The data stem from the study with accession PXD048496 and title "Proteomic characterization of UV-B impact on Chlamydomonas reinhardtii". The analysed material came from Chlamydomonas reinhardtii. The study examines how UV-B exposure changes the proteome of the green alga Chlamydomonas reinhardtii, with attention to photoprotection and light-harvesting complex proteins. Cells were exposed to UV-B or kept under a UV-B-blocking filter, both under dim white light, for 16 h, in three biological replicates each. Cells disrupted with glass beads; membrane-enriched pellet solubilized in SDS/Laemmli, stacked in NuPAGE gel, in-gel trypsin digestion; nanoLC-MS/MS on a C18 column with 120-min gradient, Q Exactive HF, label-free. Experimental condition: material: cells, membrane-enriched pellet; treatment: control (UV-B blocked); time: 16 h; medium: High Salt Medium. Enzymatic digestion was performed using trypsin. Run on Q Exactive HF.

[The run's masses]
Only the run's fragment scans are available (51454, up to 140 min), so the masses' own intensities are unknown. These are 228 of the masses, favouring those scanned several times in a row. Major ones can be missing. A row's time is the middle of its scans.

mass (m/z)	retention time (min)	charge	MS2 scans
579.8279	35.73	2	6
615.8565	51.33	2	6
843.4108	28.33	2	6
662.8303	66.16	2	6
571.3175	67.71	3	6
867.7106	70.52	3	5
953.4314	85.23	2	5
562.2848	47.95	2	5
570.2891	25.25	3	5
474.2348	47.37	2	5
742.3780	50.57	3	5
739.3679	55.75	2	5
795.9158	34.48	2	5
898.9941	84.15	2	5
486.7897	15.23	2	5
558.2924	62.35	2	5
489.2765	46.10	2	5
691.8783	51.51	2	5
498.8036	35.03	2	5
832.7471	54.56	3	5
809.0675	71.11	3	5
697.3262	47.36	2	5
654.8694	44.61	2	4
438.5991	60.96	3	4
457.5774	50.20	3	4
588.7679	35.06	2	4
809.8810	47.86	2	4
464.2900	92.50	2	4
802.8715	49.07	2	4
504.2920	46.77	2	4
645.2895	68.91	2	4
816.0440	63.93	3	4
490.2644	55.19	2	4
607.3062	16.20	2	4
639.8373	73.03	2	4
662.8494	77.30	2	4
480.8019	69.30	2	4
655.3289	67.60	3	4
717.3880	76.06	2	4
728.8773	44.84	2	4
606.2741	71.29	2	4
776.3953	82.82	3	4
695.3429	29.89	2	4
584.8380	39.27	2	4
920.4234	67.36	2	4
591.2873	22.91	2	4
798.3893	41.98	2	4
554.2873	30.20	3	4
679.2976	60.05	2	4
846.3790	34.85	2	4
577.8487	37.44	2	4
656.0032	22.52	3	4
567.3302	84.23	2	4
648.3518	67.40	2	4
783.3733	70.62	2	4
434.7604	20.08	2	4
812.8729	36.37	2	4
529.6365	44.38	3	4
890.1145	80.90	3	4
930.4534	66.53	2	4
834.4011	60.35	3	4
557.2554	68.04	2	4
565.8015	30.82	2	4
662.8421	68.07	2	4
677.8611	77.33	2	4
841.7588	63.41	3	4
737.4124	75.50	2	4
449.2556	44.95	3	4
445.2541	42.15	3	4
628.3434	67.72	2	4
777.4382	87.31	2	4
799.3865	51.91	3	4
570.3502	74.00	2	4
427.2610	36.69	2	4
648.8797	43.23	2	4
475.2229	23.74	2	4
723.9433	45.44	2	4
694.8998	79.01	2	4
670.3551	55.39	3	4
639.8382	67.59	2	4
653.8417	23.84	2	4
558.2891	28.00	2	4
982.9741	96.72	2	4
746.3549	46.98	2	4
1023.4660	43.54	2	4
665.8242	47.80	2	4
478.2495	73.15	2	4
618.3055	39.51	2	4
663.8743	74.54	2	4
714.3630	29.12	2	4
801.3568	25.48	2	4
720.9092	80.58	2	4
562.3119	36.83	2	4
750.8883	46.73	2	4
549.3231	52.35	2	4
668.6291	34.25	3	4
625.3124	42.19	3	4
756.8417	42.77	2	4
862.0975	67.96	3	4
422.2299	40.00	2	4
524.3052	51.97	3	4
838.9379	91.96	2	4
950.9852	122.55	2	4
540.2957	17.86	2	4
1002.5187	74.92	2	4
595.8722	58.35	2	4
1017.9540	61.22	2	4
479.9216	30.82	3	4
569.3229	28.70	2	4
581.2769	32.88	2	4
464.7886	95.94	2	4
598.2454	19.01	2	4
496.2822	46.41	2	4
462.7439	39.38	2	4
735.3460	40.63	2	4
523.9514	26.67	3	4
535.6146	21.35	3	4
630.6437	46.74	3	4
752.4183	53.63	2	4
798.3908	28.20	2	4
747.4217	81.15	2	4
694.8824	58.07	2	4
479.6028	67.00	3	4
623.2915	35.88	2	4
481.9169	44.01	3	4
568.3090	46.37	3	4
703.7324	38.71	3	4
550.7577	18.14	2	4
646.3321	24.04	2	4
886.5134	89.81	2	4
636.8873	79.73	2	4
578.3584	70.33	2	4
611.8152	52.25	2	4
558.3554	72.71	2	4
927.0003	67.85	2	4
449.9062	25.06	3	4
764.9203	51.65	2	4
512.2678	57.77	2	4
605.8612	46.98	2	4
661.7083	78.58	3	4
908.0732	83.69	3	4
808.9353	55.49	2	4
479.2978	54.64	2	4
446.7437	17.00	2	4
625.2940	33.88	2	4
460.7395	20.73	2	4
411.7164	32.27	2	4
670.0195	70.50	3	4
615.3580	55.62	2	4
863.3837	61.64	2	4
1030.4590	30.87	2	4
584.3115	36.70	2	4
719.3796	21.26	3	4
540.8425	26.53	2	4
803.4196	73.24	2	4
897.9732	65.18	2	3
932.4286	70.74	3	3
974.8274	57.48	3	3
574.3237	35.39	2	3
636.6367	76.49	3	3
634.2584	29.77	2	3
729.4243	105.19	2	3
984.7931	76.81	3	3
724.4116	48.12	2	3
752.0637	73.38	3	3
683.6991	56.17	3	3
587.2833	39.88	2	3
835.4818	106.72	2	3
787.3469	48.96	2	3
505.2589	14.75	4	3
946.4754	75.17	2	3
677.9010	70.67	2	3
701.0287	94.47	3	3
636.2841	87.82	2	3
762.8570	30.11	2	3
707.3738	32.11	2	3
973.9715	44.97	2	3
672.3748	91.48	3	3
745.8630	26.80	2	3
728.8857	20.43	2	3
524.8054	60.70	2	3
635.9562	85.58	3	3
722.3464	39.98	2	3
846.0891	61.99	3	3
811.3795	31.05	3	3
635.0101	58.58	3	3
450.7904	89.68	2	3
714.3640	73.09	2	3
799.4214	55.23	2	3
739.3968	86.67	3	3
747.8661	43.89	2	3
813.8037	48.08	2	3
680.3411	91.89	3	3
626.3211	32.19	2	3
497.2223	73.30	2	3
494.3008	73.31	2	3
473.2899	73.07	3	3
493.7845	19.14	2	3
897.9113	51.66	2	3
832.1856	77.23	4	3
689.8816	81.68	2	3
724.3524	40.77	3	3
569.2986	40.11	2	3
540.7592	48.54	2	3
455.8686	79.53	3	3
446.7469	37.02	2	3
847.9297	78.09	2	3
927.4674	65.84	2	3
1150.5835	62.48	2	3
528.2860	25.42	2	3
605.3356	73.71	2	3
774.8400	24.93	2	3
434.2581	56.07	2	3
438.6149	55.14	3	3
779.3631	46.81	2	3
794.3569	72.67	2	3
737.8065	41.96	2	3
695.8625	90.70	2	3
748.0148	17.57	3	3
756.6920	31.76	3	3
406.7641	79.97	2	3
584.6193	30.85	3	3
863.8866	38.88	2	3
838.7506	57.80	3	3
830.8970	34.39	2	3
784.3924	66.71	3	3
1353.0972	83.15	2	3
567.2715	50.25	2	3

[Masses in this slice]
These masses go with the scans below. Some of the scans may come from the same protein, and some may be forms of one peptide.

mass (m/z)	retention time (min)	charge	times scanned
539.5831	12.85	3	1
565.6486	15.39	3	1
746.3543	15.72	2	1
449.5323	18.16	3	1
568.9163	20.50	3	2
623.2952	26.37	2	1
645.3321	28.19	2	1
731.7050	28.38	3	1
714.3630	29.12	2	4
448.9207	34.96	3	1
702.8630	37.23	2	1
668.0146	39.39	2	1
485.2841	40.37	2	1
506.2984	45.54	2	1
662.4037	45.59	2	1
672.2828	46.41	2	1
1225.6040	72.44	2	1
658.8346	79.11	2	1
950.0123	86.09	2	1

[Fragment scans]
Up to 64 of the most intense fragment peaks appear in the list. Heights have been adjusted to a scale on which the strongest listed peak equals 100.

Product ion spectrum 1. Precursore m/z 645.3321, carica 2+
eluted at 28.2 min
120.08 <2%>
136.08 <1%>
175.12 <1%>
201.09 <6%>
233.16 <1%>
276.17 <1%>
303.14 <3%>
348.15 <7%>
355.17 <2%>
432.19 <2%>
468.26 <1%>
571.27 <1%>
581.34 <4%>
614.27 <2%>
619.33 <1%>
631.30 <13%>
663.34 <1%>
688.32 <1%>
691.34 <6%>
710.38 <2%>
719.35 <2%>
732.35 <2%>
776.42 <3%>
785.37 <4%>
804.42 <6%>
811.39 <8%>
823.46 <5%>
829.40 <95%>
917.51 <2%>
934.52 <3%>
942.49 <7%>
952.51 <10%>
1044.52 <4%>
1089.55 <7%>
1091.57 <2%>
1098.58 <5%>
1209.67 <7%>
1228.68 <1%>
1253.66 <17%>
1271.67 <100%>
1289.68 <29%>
Best match: no peptide assigned

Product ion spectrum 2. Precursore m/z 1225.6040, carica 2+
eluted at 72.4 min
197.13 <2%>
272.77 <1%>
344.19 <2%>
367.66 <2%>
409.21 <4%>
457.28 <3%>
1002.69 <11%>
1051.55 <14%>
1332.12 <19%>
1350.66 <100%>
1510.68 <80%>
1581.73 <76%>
Best match: ISPDPVFLAC[Carbamidomethyl]PSDSTGGIYAINR
Confidence: tentative, 60%
From: Clathrin heavy chain (CHLRE_02g101400v5, A0A2K3E2B8), if the peptide is right
Labelled peaks: {"internal-PV": 197.13, "internal-PVF": 344.19, "internal-PDPV": 409.21, "internal-PVFL": 457.28, "y10": 1051.55, "y13": 1350.66, "y14": 1510.68, "y15": 1581.73}

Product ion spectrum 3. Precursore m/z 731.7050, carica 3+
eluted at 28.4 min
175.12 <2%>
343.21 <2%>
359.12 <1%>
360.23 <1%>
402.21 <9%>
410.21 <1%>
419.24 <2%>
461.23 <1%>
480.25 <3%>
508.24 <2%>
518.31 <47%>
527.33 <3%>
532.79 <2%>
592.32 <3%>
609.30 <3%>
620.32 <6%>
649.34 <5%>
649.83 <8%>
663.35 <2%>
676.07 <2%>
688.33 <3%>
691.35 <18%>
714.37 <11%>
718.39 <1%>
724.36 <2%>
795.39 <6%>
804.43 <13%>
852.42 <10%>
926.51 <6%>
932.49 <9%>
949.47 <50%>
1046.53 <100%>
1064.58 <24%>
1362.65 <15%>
Best match: GGGPTHIAIQSQPPGSVEGTFR
Confidence: confident, 99%
From: Phosphoenolpyruvate carboxylase 2 (Ppc2, Q6R2V6)
Labelled peaks: {"y1": 175.12, "y4": 480.25, "a7": 592.32, "y5": 609.30, "b7": 620.32, "a8": 663.35, "b8": 691.35, "y7": 795.39, "b9": 804.43, "y8": 852.42, "b10": 932.49, "y9": 949.47, "y10": 1046.53}

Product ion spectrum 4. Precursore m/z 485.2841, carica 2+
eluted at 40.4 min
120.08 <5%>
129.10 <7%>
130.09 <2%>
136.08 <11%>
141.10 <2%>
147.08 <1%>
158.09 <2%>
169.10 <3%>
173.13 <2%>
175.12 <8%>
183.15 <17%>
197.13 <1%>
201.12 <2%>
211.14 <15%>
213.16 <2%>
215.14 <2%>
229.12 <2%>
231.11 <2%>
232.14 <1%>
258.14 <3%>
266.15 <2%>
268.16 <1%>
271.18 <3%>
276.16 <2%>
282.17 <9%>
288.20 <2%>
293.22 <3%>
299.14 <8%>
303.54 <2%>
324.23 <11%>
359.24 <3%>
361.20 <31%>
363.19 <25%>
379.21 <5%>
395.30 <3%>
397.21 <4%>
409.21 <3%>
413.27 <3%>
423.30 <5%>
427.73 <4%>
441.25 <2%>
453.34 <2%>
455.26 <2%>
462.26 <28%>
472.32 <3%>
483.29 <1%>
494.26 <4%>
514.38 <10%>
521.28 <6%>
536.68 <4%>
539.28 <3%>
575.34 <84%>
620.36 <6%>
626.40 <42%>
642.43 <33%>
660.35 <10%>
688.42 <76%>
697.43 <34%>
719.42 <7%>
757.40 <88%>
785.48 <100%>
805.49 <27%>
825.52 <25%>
Best match: [Acetyl]-AAPLLVSEK
Confidence: confident, 99%
From: Clathrin heavy chain (CHLRE_02g101400v5, A0A2K3E2B8)
Labelled peaks: {"y1-18": 129.10, "y1-17": 130.09, "y2-18": 258.14, "y2": 276.16, "internal-PLL": 324.23, "y3": 363.19, "internal-LLVS": 413.27, "internal-PLLV": 423.30, "y4": 462.26, "y5": 575.34, "y6": 688.42, "y7": 785.48}
Apparently also in the isolation window: SSLVEIKAPGIIAR [z=3] - y1 175.12, y3 359.24, y4 472.32, y6 626.40, y7 697.43, y8 825.52

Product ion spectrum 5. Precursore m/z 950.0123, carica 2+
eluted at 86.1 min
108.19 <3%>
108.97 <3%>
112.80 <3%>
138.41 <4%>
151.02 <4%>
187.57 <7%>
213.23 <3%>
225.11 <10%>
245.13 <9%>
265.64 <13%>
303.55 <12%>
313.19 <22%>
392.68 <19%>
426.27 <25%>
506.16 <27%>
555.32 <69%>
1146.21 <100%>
Best match: NVVLLAC[Carbamidomethyl]DAFGALPPVSR
Confidence: tentative, 60%
From: phosphoenolpyruvate carboxykinase (ATP) (CHLRE_02g141400v5, A8J0N7), if the peptide is right
Labelled peaks: {"y2-17": 245.13, "b3": 313.19, "b4": 426.27, "y5": 555.32}

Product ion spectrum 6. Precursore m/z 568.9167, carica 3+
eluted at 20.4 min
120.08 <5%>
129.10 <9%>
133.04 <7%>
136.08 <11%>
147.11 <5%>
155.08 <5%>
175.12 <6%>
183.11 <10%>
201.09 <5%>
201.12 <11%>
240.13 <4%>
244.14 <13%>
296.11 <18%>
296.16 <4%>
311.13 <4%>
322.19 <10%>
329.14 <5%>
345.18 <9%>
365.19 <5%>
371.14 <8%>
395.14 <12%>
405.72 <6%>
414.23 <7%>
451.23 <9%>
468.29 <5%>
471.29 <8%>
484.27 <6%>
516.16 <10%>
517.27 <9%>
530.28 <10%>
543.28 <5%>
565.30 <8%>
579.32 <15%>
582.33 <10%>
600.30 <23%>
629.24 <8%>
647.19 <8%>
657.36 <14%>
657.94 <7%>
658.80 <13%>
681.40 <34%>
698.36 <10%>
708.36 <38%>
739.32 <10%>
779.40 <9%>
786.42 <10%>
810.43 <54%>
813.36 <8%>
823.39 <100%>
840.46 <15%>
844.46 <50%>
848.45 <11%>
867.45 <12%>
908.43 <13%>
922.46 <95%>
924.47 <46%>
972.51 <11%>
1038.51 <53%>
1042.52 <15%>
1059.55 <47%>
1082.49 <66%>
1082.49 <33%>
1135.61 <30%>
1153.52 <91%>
Best match: EVC[Carbamidomethyl]YAC[Carbamidomethyl]VDEKEFR
Confidence: confident, 99%
From: Clathrin heavy chain (CHLRE_02g101400v5, A0A2K3E2B8)
Labelled peaks: {"imm(F)": 120.08, "imm(C(cam))": 133.04, "imm(Y)": 136.08, "y1": 175.12, "a2": 201.12, "y2": 322.19, "b3-18": 371.14, "internal-C[Carbamidomethyl]YA": 395.14, "y3": 451.23, "y4": 579.32, "y10^2+": 658.80, "y5": 708.36, "y6": 823.39, "y7": 922.46, "y8": 1082.49, "y9": 1153.52}

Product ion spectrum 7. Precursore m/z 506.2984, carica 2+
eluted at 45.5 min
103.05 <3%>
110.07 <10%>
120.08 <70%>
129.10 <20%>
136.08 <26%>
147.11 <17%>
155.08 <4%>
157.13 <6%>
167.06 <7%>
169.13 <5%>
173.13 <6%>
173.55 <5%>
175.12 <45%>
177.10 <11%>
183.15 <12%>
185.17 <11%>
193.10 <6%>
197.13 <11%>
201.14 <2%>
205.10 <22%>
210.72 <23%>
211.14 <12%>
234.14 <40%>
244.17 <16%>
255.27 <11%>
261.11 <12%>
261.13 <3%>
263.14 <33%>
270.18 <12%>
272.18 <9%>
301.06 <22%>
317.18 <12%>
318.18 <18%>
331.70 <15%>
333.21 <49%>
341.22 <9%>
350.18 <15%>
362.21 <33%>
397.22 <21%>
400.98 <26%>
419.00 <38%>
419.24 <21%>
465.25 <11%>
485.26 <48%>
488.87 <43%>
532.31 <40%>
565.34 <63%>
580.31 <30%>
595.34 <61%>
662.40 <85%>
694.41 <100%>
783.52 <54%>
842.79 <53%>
Best match: FGLVYVVSK
Confidence: confident, 99%
From: Clathrin heavy chain (CHLRE_02g101400v5, A0A2K3E2B8)
Labelled peaks: {"imm(F)": 120.08, "y1-18": 129.10, "imm(Y)": 136.08, "y1": 147.11, "a2": 177.10, "b2": 205.10, "y2": 234.14, "internal-GLV": 270.18, "b3": 318.18, "y3": 333.21, "internal-VYV": 362.21, "b5": 580.31, "y5": 595.34, "y6": 694.41}

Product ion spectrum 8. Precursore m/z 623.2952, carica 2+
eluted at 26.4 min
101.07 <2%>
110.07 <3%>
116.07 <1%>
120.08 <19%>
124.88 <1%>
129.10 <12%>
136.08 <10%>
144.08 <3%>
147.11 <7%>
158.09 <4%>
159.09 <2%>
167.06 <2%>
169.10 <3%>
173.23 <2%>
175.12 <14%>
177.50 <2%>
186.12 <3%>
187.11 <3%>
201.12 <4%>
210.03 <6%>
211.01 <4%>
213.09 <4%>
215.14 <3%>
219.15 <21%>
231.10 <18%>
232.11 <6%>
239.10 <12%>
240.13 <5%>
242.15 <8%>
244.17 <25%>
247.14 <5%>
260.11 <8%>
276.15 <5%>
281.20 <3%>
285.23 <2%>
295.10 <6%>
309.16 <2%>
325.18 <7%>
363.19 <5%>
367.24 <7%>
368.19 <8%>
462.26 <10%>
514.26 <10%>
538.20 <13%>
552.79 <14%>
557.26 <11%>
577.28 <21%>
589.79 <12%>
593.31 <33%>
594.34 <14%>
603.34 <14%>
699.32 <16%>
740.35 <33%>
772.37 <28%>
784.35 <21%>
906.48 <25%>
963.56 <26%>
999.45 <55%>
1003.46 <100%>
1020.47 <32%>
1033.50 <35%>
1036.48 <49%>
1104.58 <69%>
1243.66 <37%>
Best match: FVC[Carbamidomethyl]VYDVSEK
Confidence: confident, 99%
From: UTP1m (UTP1m, D5LB17)
Labelled peaks: {"imm(F)": 120.08, "y1-18": 129.10, "imm(Y)": 136.08, "y1": 147.11, "a2": 219.15, "b2": 247.14, "y2": 276.15, "y3": 363.19, "y4": 462.26, "internal-C[Carbamidomethyl]VYD": 538.20, "y5": 577.28, "y6": 740.35, "b6": 784.35, "y8": 999.45}

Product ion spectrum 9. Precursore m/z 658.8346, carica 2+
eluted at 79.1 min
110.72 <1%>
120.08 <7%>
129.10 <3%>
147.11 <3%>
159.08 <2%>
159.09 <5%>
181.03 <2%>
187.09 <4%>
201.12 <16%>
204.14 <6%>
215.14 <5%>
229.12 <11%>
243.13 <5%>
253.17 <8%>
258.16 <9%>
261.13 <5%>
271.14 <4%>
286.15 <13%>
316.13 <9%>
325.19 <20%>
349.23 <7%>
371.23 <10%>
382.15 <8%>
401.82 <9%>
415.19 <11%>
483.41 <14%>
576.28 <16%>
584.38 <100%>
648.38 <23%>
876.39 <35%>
Best match: DLLVNWWGEGK
Confidence: confident, 99%
From: Clathrin heavy chain (CHLRE_02g101400v5, A0A2K3E2B8)
Labelled peaks: {"y1-18": 129.10, "y1": 147.11, "imm(W)": 159.09, "a2": 201.12, "y2": 204.14, "b2": 229.12, "y5": 576.28, "y7": 876.39}

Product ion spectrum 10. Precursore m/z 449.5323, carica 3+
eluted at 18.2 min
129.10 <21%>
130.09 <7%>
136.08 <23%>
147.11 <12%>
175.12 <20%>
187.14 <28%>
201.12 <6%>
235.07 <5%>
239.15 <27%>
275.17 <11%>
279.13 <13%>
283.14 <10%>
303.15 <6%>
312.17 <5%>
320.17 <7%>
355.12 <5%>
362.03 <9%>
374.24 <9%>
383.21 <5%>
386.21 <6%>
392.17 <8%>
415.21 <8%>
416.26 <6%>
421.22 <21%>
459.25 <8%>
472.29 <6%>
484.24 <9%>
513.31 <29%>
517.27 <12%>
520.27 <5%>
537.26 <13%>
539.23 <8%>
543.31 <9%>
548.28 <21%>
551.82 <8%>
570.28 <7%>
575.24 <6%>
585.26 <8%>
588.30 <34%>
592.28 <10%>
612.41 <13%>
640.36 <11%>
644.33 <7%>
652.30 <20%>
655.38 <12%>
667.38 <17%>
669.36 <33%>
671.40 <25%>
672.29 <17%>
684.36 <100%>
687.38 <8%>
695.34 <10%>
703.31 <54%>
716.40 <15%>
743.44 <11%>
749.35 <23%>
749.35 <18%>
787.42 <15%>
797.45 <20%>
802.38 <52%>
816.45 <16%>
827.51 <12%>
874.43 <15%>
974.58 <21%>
Best match: FYSM[Oxidation]VDEFHR
Confidence: confident, 99%
From: Mitochondrial NADH:ubiquinone oxidoreductase 19 kDa subunit (CHLRE_09g416150v5, Q6QAY3)
Labelled peaks: {"imm(Y)": 136.08, "y1": 175.12, "a2": 283.14, "y2": 312.17, "y3": 459.25, "y4-18": 570.28, "y4": 588.30, "y5": 703.31, "y6": 802.38}

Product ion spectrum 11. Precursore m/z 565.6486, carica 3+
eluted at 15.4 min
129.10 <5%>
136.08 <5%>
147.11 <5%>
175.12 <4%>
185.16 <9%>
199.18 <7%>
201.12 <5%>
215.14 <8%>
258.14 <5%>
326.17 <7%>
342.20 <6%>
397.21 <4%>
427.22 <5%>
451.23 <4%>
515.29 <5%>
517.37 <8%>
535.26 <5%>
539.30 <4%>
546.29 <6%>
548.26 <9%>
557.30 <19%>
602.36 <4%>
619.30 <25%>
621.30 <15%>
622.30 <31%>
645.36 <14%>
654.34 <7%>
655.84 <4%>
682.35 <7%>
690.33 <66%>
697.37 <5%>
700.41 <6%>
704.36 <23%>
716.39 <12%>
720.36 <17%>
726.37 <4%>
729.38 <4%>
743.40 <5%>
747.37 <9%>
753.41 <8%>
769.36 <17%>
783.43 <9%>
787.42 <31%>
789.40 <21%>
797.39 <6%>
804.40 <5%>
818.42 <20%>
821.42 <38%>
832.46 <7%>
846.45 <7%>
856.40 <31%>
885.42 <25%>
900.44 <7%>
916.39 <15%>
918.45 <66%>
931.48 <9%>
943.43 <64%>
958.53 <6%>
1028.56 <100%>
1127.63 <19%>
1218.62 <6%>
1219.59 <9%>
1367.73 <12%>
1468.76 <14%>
Best match: ILTGGPQPIAKEDVEK
Confidence: fairly confident, 90%
From: phosphoenolpyruvate carboxykinase (ATP) (CHLRE_02g141400v5, A8J0N7)
Labelled peaks: {"y1-18": 129.10, "y1": 147.11, "a2": 199.18, "y2-18": 258.14, "y5": 619.30, "internal-PIAKED": 654.34, "y12^2+": 655.84, "y14-17^2+": 726.37, "y6-18": 729.38, "y7": 818.42, "y9": 1028.56, "y13": 1367.73, "y14": 1468.76}

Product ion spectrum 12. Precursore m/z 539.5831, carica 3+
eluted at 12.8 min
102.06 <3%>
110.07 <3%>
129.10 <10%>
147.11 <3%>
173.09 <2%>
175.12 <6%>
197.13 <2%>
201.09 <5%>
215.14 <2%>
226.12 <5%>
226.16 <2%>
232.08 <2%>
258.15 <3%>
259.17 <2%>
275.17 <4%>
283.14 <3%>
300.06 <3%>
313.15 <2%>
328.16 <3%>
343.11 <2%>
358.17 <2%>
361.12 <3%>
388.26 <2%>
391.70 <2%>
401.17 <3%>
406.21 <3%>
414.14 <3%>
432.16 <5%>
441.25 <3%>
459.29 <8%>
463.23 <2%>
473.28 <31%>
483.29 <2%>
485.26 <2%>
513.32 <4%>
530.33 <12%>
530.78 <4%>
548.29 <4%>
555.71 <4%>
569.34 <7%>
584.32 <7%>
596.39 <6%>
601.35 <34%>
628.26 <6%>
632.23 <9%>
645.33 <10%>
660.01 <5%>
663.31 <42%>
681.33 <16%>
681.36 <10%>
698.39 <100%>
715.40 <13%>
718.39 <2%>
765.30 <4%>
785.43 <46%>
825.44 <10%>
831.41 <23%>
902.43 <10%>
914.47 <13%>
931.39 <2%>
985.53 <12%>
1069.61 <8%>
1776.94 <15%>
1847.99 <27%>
Best match: EAAEC[Carbamidomethyl]AAESPQGQLR
Confidence: confident, 99%
From: Clathrin heavy chain (CHLRE_02g101400v5, A0A2K3E2B8)
Labelled peaks: {"a1": 102.06, "a2": 173.09, "y1": 175.12, "b2": 201.09, "internal-PQ": 226.12, "internal-C[Carbamidomethyl]A": 232.08, "internal-PQG": 283.14, "internal-SPQ": 313.15, "internal-AEC[Carbamidomethyl]-18": 343.11, "internal-AEC[Carbamidomethyl]": 361.12, "b4": 401.17, "internal-AAEC[Carbamidomethyl]": 432.16, "y4": 473.28, "y5-17": 584.32, "y5": 601.35, "b6": 632.23, "y6-17": 681.36, "y6": 698.39, "y7": 785.43, "y8": 914.47}

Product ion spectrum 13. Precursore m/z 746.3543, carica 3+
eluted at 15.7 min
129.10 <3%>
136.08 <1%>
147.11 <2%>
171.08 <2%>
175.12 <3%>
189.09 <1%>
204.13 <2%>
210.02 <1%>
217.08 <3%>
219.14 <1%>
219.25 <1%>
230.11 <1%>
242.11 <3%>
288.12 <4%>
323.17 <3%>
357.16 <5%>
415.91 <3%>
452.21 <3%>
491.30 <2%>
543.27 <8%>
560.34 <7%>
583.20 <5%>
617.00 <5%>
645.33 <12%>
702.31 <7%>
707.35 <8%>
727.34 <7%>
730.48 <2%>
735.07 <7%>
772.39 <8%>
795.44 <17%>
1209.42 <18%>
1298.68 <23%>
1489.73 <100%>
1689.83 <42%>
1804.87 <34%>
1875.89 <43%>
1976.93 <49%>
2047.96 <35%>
Best match: STATADFEDGRGAAVAAPSGTAGR picked at isotope +1
Confidence: tentative, 55%
From: SAP domain-containing protein (CHLRE_09g394700v5, A0A2K3DD86), if the peptide is right
Labelled peaks: {"b2-18": 171.08, "y1": 175.12, "b2": 189.09, "internal-GTA": 230.11, "b3-18": 242.11, "internal-TAD": 288.12, "y7^2+": 323.17, "y7": 645.33, "y15": 1298.68, "y18": 1689.83, "y19": 1804.87, "y20": 1875.89, "y21": 1976.93, "y22": 2047.96}

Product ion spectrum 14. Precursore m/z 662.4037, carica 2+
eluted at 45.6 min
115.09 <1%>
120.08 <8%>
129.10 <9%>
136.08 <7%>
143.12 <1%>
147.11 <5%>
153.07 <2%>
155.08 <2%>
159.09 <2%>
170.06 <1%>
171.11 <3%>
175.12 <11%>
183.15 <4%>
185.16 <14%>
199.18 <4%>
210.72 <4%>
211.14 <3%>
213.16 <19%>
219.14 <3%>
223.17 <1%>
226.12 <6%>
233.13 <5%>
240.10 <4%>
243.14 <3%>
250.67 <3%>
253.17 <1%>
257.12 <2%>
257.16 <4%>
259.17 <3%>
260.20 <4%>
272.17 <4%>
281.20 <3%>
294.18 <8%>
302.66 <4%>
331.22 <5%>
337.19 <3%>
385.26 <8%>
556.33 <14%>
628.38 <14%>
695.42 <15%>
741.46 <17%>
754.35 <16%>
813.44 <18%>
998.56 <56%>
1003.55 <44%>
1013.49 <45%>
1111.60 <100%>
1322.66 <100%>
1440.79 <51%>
Best match: VLLEQLKDLPR
Confidence: confident, 99%
From: Clathrin heavy chain (CHLRE_02g101400v5, A0A2K3E2B8)
Labelled peaks: {"y1": 175.12, "a2": 185.16, "b2": 213.16, "y2": 272.17, "y3": 385.26, "y9^2+": 556.33, "y5": 628.38, "y6": 741.46, "y8": 998.56}

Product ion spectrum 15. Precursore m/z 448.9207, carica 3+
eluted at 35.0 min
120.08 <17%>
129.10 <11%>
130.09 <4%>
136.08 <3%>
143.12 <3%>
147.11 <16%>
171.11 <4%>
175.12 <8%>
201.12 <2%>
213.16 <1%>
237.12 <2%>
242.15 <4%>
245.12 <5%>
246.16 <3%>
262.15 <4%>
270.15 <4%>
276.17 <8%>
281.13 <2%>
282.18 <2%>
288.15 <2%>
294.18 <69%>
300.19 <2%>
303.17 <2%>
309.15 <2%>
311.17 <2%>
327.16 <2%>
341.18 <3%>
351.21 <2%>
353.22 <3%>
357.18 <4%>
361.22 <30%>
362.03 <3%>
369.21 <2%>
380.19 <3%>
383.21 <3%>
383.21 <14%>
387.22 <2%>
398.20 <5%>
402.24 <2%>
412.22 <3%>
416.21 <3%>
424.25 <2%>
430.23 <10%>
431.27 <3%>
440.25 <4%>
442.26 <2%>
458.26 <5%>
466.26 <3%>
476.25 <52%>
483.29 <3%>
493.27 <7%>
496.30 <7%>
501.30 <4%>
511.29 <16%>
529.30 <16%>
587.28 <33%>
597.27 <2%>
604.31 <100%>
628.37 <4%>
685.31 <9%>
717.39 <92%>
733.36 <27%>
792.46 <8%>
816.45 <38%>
Best match: VAASSLVLQDVSR
Confidence: confident, 99%
From: Mitochondrial NADH:ubiquinone oxidoreductase 19 kDa subunit (CHLRE_09g416150v5, Q6QAY3)
Labelled peaks: {"a2": 143.12, "b2": 171.11, "y1": 175.12, "internal-SL": 201.12, "internal-LV": 213.16, "b3": 242.15, "y2-17": 245.12, "y2": 262.15, "internal-SSL-18": 270.15, "internal-SLV-18": 282.18, "internal-SSL": 288.15, "internal-SLV": 300.19, "b4-18": 311.17, "internal-LQD": 357.18, "y3": 361.22, "internal-SSLV": 387.22, "b5-18": 398.20, "b5": 416.21, "y4": 476.25, "a6": 501.30, "b6-18": 511.29, "b6": 529.30, "y5-17": 587.28, "y5": 604.31, "b7": 628.37, "y6": 717.39, "y7": 816.45}

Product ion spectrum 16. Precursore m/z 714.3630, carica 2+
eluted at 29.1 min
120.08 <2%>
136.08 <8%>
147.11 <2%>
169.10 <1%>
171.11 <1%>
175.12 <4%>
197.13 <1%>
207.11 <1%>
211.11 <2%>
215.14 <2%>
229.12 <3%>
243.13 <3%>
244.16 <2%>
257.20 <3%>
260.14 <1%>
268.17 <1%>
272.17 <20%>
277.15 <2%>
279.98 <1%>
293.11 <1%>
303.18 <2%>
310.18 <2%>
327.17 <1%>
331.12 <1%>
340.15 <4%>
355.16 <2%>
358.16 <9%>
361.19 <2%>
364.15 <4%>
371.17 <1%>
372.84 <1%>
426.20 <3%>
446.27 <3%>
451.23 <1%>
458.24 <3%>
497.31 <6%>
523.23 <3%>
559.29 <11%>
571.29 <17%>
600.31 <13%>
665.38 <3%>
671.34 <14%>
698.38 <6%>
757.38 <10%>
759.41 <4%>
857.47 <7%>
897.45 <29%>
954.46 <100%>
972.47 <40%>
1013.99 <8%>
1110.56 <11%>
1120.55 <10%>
Best match: IGFGVGPEAPAEQR
Confidence: fairly confident, 90%
From: RAP domain-containing protein (CHLRE_15g639700v5, A0A2K3CWP8)
Labelled peaks: {"imm(F)": 120.08, "internal-AP": 169.10, "b2": 171.11, "y1": 175.12, "y2": 303.18, "internal-GPEA": 355.16, "internal-GFGV": 361.19, "internal-PAEQ": 426.20, "y5": 600.31, "y6": 671.34, "b8": 757.38, "y8": 897.45, "y9": 954.46, "y11": 1110.56}

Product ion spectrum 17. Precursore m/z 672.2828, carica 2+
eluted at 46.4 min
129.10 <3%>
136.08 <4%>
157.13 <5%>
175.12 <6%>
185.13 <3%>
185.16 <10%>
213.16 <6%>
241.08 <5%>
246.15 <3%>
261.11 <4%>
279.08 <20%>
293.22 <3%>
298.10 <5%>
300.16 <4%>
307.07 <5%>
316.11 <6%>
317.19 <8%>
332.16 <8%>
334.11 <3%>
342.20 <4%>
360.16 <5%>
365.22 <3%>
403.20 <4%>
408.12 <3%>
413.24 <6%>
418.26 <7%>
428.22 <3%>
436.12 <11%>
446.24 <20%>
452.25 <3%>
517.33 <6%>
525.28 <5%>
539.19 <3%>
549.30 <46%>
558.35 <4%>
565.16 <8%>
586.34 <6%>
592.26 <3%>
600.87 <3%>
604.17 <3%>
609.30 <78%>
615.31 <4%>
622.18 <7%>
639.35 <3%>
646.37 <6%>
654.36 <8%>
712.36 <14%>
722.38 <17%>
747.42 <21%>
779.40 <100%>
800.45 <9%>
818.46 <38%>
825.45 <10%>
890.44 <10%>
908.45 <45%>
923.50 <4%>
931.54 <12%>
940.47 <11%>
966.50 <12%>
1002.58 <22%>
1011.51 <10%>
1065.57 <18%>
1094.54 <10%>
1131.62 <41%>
Best match: C[Pyro-carbamidomethyl]YEEGLYEAAR
Confidence: leaning, 75%
From: Clathrin heavy chain (CHLRE_02g101400v5, A0A2K3E2B8), if the peptide is right
Labelled peaks: {"imm(Y)": 136.08, "y1": 175.12, "y2": 246.15, "a2": 279.08, "internal-EEG-18": 298.10, "internal-EGL": 300.16, "b2": 307.07, "internal-EEG": 316.11, "y3": 317.19, "a3": 408.12, "y4-18": 428.22, "b3": 436.12, "y4": 446.24, "b4": 565.16, "b5-18": 604.17, "y5": 609.30, "b5": 622.18, "y6": 722.38, "y7": 779.40, "y8-18": 890.44, "y8": 908.45}

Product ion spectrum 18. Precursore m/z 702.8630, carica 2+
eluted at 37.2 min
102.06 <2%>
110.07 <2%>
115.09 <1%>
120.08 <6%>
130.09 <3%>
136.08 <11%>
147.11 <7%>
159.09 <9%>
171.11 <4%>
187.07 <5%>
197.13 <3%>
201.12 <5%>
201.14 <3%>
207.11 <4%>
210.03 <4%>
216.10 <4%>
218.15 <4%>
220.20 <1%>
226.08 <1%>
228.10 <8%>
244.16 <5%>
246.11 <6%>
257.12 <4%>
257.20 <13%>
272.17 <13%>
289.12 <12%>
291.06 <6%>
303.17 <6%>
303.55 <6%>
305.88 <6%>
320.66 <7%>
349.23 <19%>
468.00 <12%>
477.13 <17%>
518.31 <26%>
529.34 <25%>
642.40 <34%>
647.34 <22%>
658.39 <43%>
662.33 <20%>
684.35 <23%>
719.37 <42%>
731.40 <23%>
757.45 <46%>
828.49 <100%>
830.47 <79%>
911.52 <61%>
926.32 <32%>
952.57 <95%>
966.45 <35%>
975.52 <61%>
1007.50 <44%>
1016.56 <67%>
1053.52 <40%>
Best match: GASDVM[Oxidation]AVELLQR
Confidence: confident, 99%
From: Phosphoenolpyruvate carboxylase 2 (Ppc2, Q6R2V6)
Labelled peaks: {"imm(E)": 102.06, "b3": 216.10, "y2": 303.17, "y4": 529.34, "y5": 658.39, "y6": 757.45, "y7": 828.49, "y8-64": 911.52, "y8": 975.52}

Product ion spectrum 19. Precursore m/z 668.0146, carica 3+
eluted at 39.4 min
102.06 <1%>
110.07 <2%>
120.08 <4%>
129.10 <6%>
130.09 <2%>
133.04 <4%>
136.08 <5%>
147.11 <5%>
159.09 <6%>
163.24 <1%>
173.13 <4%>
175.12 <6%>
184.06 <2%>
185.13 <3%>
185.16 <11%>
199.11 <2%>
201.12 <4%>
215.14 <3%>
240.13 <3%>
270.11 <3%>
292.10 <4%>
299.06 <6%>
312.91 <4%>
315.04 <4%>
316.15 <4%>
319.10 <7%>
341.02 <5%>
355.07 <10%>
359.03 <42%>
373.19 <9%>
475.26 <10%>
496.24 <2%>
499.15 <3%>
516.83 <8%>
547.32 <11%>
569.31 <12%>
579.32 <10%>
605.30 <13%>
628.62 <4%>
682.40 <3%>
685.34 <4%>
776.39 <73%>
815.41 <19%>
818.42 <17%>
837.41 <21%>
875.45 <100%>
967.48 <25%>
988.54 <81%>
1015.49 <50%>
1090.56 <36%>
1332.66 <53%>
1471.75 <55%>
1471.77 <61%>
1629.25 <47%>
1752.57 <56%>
Best match: VLC[Carbamidomethyl]ASPDGTLLVSVDKDGR
Confidence: fairly confident, 90%
From: UTP1m (UTP1m, D5LB17)
Labelled peaks: {"imm(C(cam))": 133.04, "y1": 175.12, "a2": 185.16, "internal-PDG": 270.11, "internal-C[Carbamidomethyl]AS": 319.10, "b3": 373.19, "y4": 475.26, "y7": 776.39, "y8": 875.45, "y9": 988.54, "y14": 1471.77}

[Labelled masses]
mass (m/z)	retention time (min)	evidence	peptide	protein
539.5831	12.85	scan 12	EAAEC[Carbamidomethyl]AAESPQGQLR	Clathrin heavy chain (A0A2K3E2B8)
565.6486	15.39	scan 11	ILTGGPQPIAKEDVEK	phosphoenolpyruvate carboxykinase (ATP) (A8J0N7)
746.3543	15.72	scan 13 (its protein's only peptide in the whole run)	STATADFEDGRGAAVAAPSGTAGR picked at isotope +1 (uncertain)	SAP domain-containing protein (A0A2K3DD86), if the peptide is right (rests on one peptide)
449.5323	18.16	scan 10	FYSM[Oxidation]VDEFHR	Mitochondrial NADH:ubiquinone oxidoreductase 19 kDa subunit (Q6QAY3)
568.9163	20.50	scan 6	EVC[Carbamidomethyl]YAC[Carbamidomethyl]VDEKEFR	Clathrin heavy chain (A0A2K3E2B8)
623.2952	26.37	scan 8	FVC[Carbamidomethyl]VYDVSEK	UTP1m
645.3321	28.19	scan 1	unknown	-
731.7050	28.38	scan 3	GGGPTHIAIQSQPPGSVEGTFR	Ppc2
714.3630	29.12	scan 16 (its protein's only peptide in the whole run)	IGFGVGPEAPAEQR	RAP domain-containing protein (A0A2K3CWP8) (rests on one peptide)
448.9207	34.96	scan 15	VAASSLVLQDVSR	Mitochondrial NADH:ubiquinone oxidoreductase 19 kDa subunit (Q6QAY3)
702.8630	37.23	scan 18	GASDVM[Oxidation]AVELLQR	Ppc2
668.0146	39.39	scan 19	VLC[Carbamidomethyl]ASPDGTLLVSVDKDGR	UTP1m
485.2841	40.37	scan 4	[Acetyl]-AAPLLVSEK	Clathrin heavy chain (A0A2K3E2B8)
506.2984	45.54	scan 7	FGLVYVVSK	Clathrin heavy chain (A0A2K3E2B8)
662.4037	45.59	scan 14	VLLEQLKDLPR	Clathrin heavy chain (A0A2K3E2B8)
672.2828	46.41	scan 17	C[Pyro-carbamidomethyl]YEEGLYEAAR (uncertain)	Clathrin heavy chain (A0A2K3E2B8), if the peptide is right
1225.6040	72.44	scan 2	ISPDPVFLAC[Carbamidomethyl]PSDSTGGIYAINR (uncertain)	Clathrin heavy chain (A0A2K3E2B8), if the peptide is right
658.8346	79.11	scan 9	DLLVNWWGEGK	Clathrin heavy chain (A0A2K3E2B8)
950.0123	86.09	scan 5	NVVLLAC[Carbamidomethyl]DAFGALPPVSR (uncertain)	phosphoenolpyruvate carboxykinase (ATP) (A8J0N7), if the peptide is right

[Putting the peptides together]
- Scans 3 and 18: 2 peptides of Phosphoenolpyruvate carboxylase 2 (Ppc2, Q6R2V6). These scans cover residues 799-811 and 928-949 of its 1221 residues.
- Scans 4, 6, 7, 9, 12 and 14: 6 peptides of Clathrin heavy chain (CHLRE_02g101400v5, A0A2K3E2B8). These scans cover residues 2-10, 280-288, 389-403, 456-466, 1095-1105 and 1266-1278 of its 1711 residues. Scans 2 and 17 may belong here too.
- Scans 8 and 19: 2 peptides of UTP1m (UTP1m, D5LB17). These scans cover residues 56-74 and 682-691 of its 996 residues.
- Scans 10 and 15: 2 peptides of Mitochondrial NADH:ubiquinone oxidoreductase 19 kDa subunit (CHLRE_09g416150v5, Q6QAY3). These scans cover residues 85-97 and 146-155 of its 207 residues.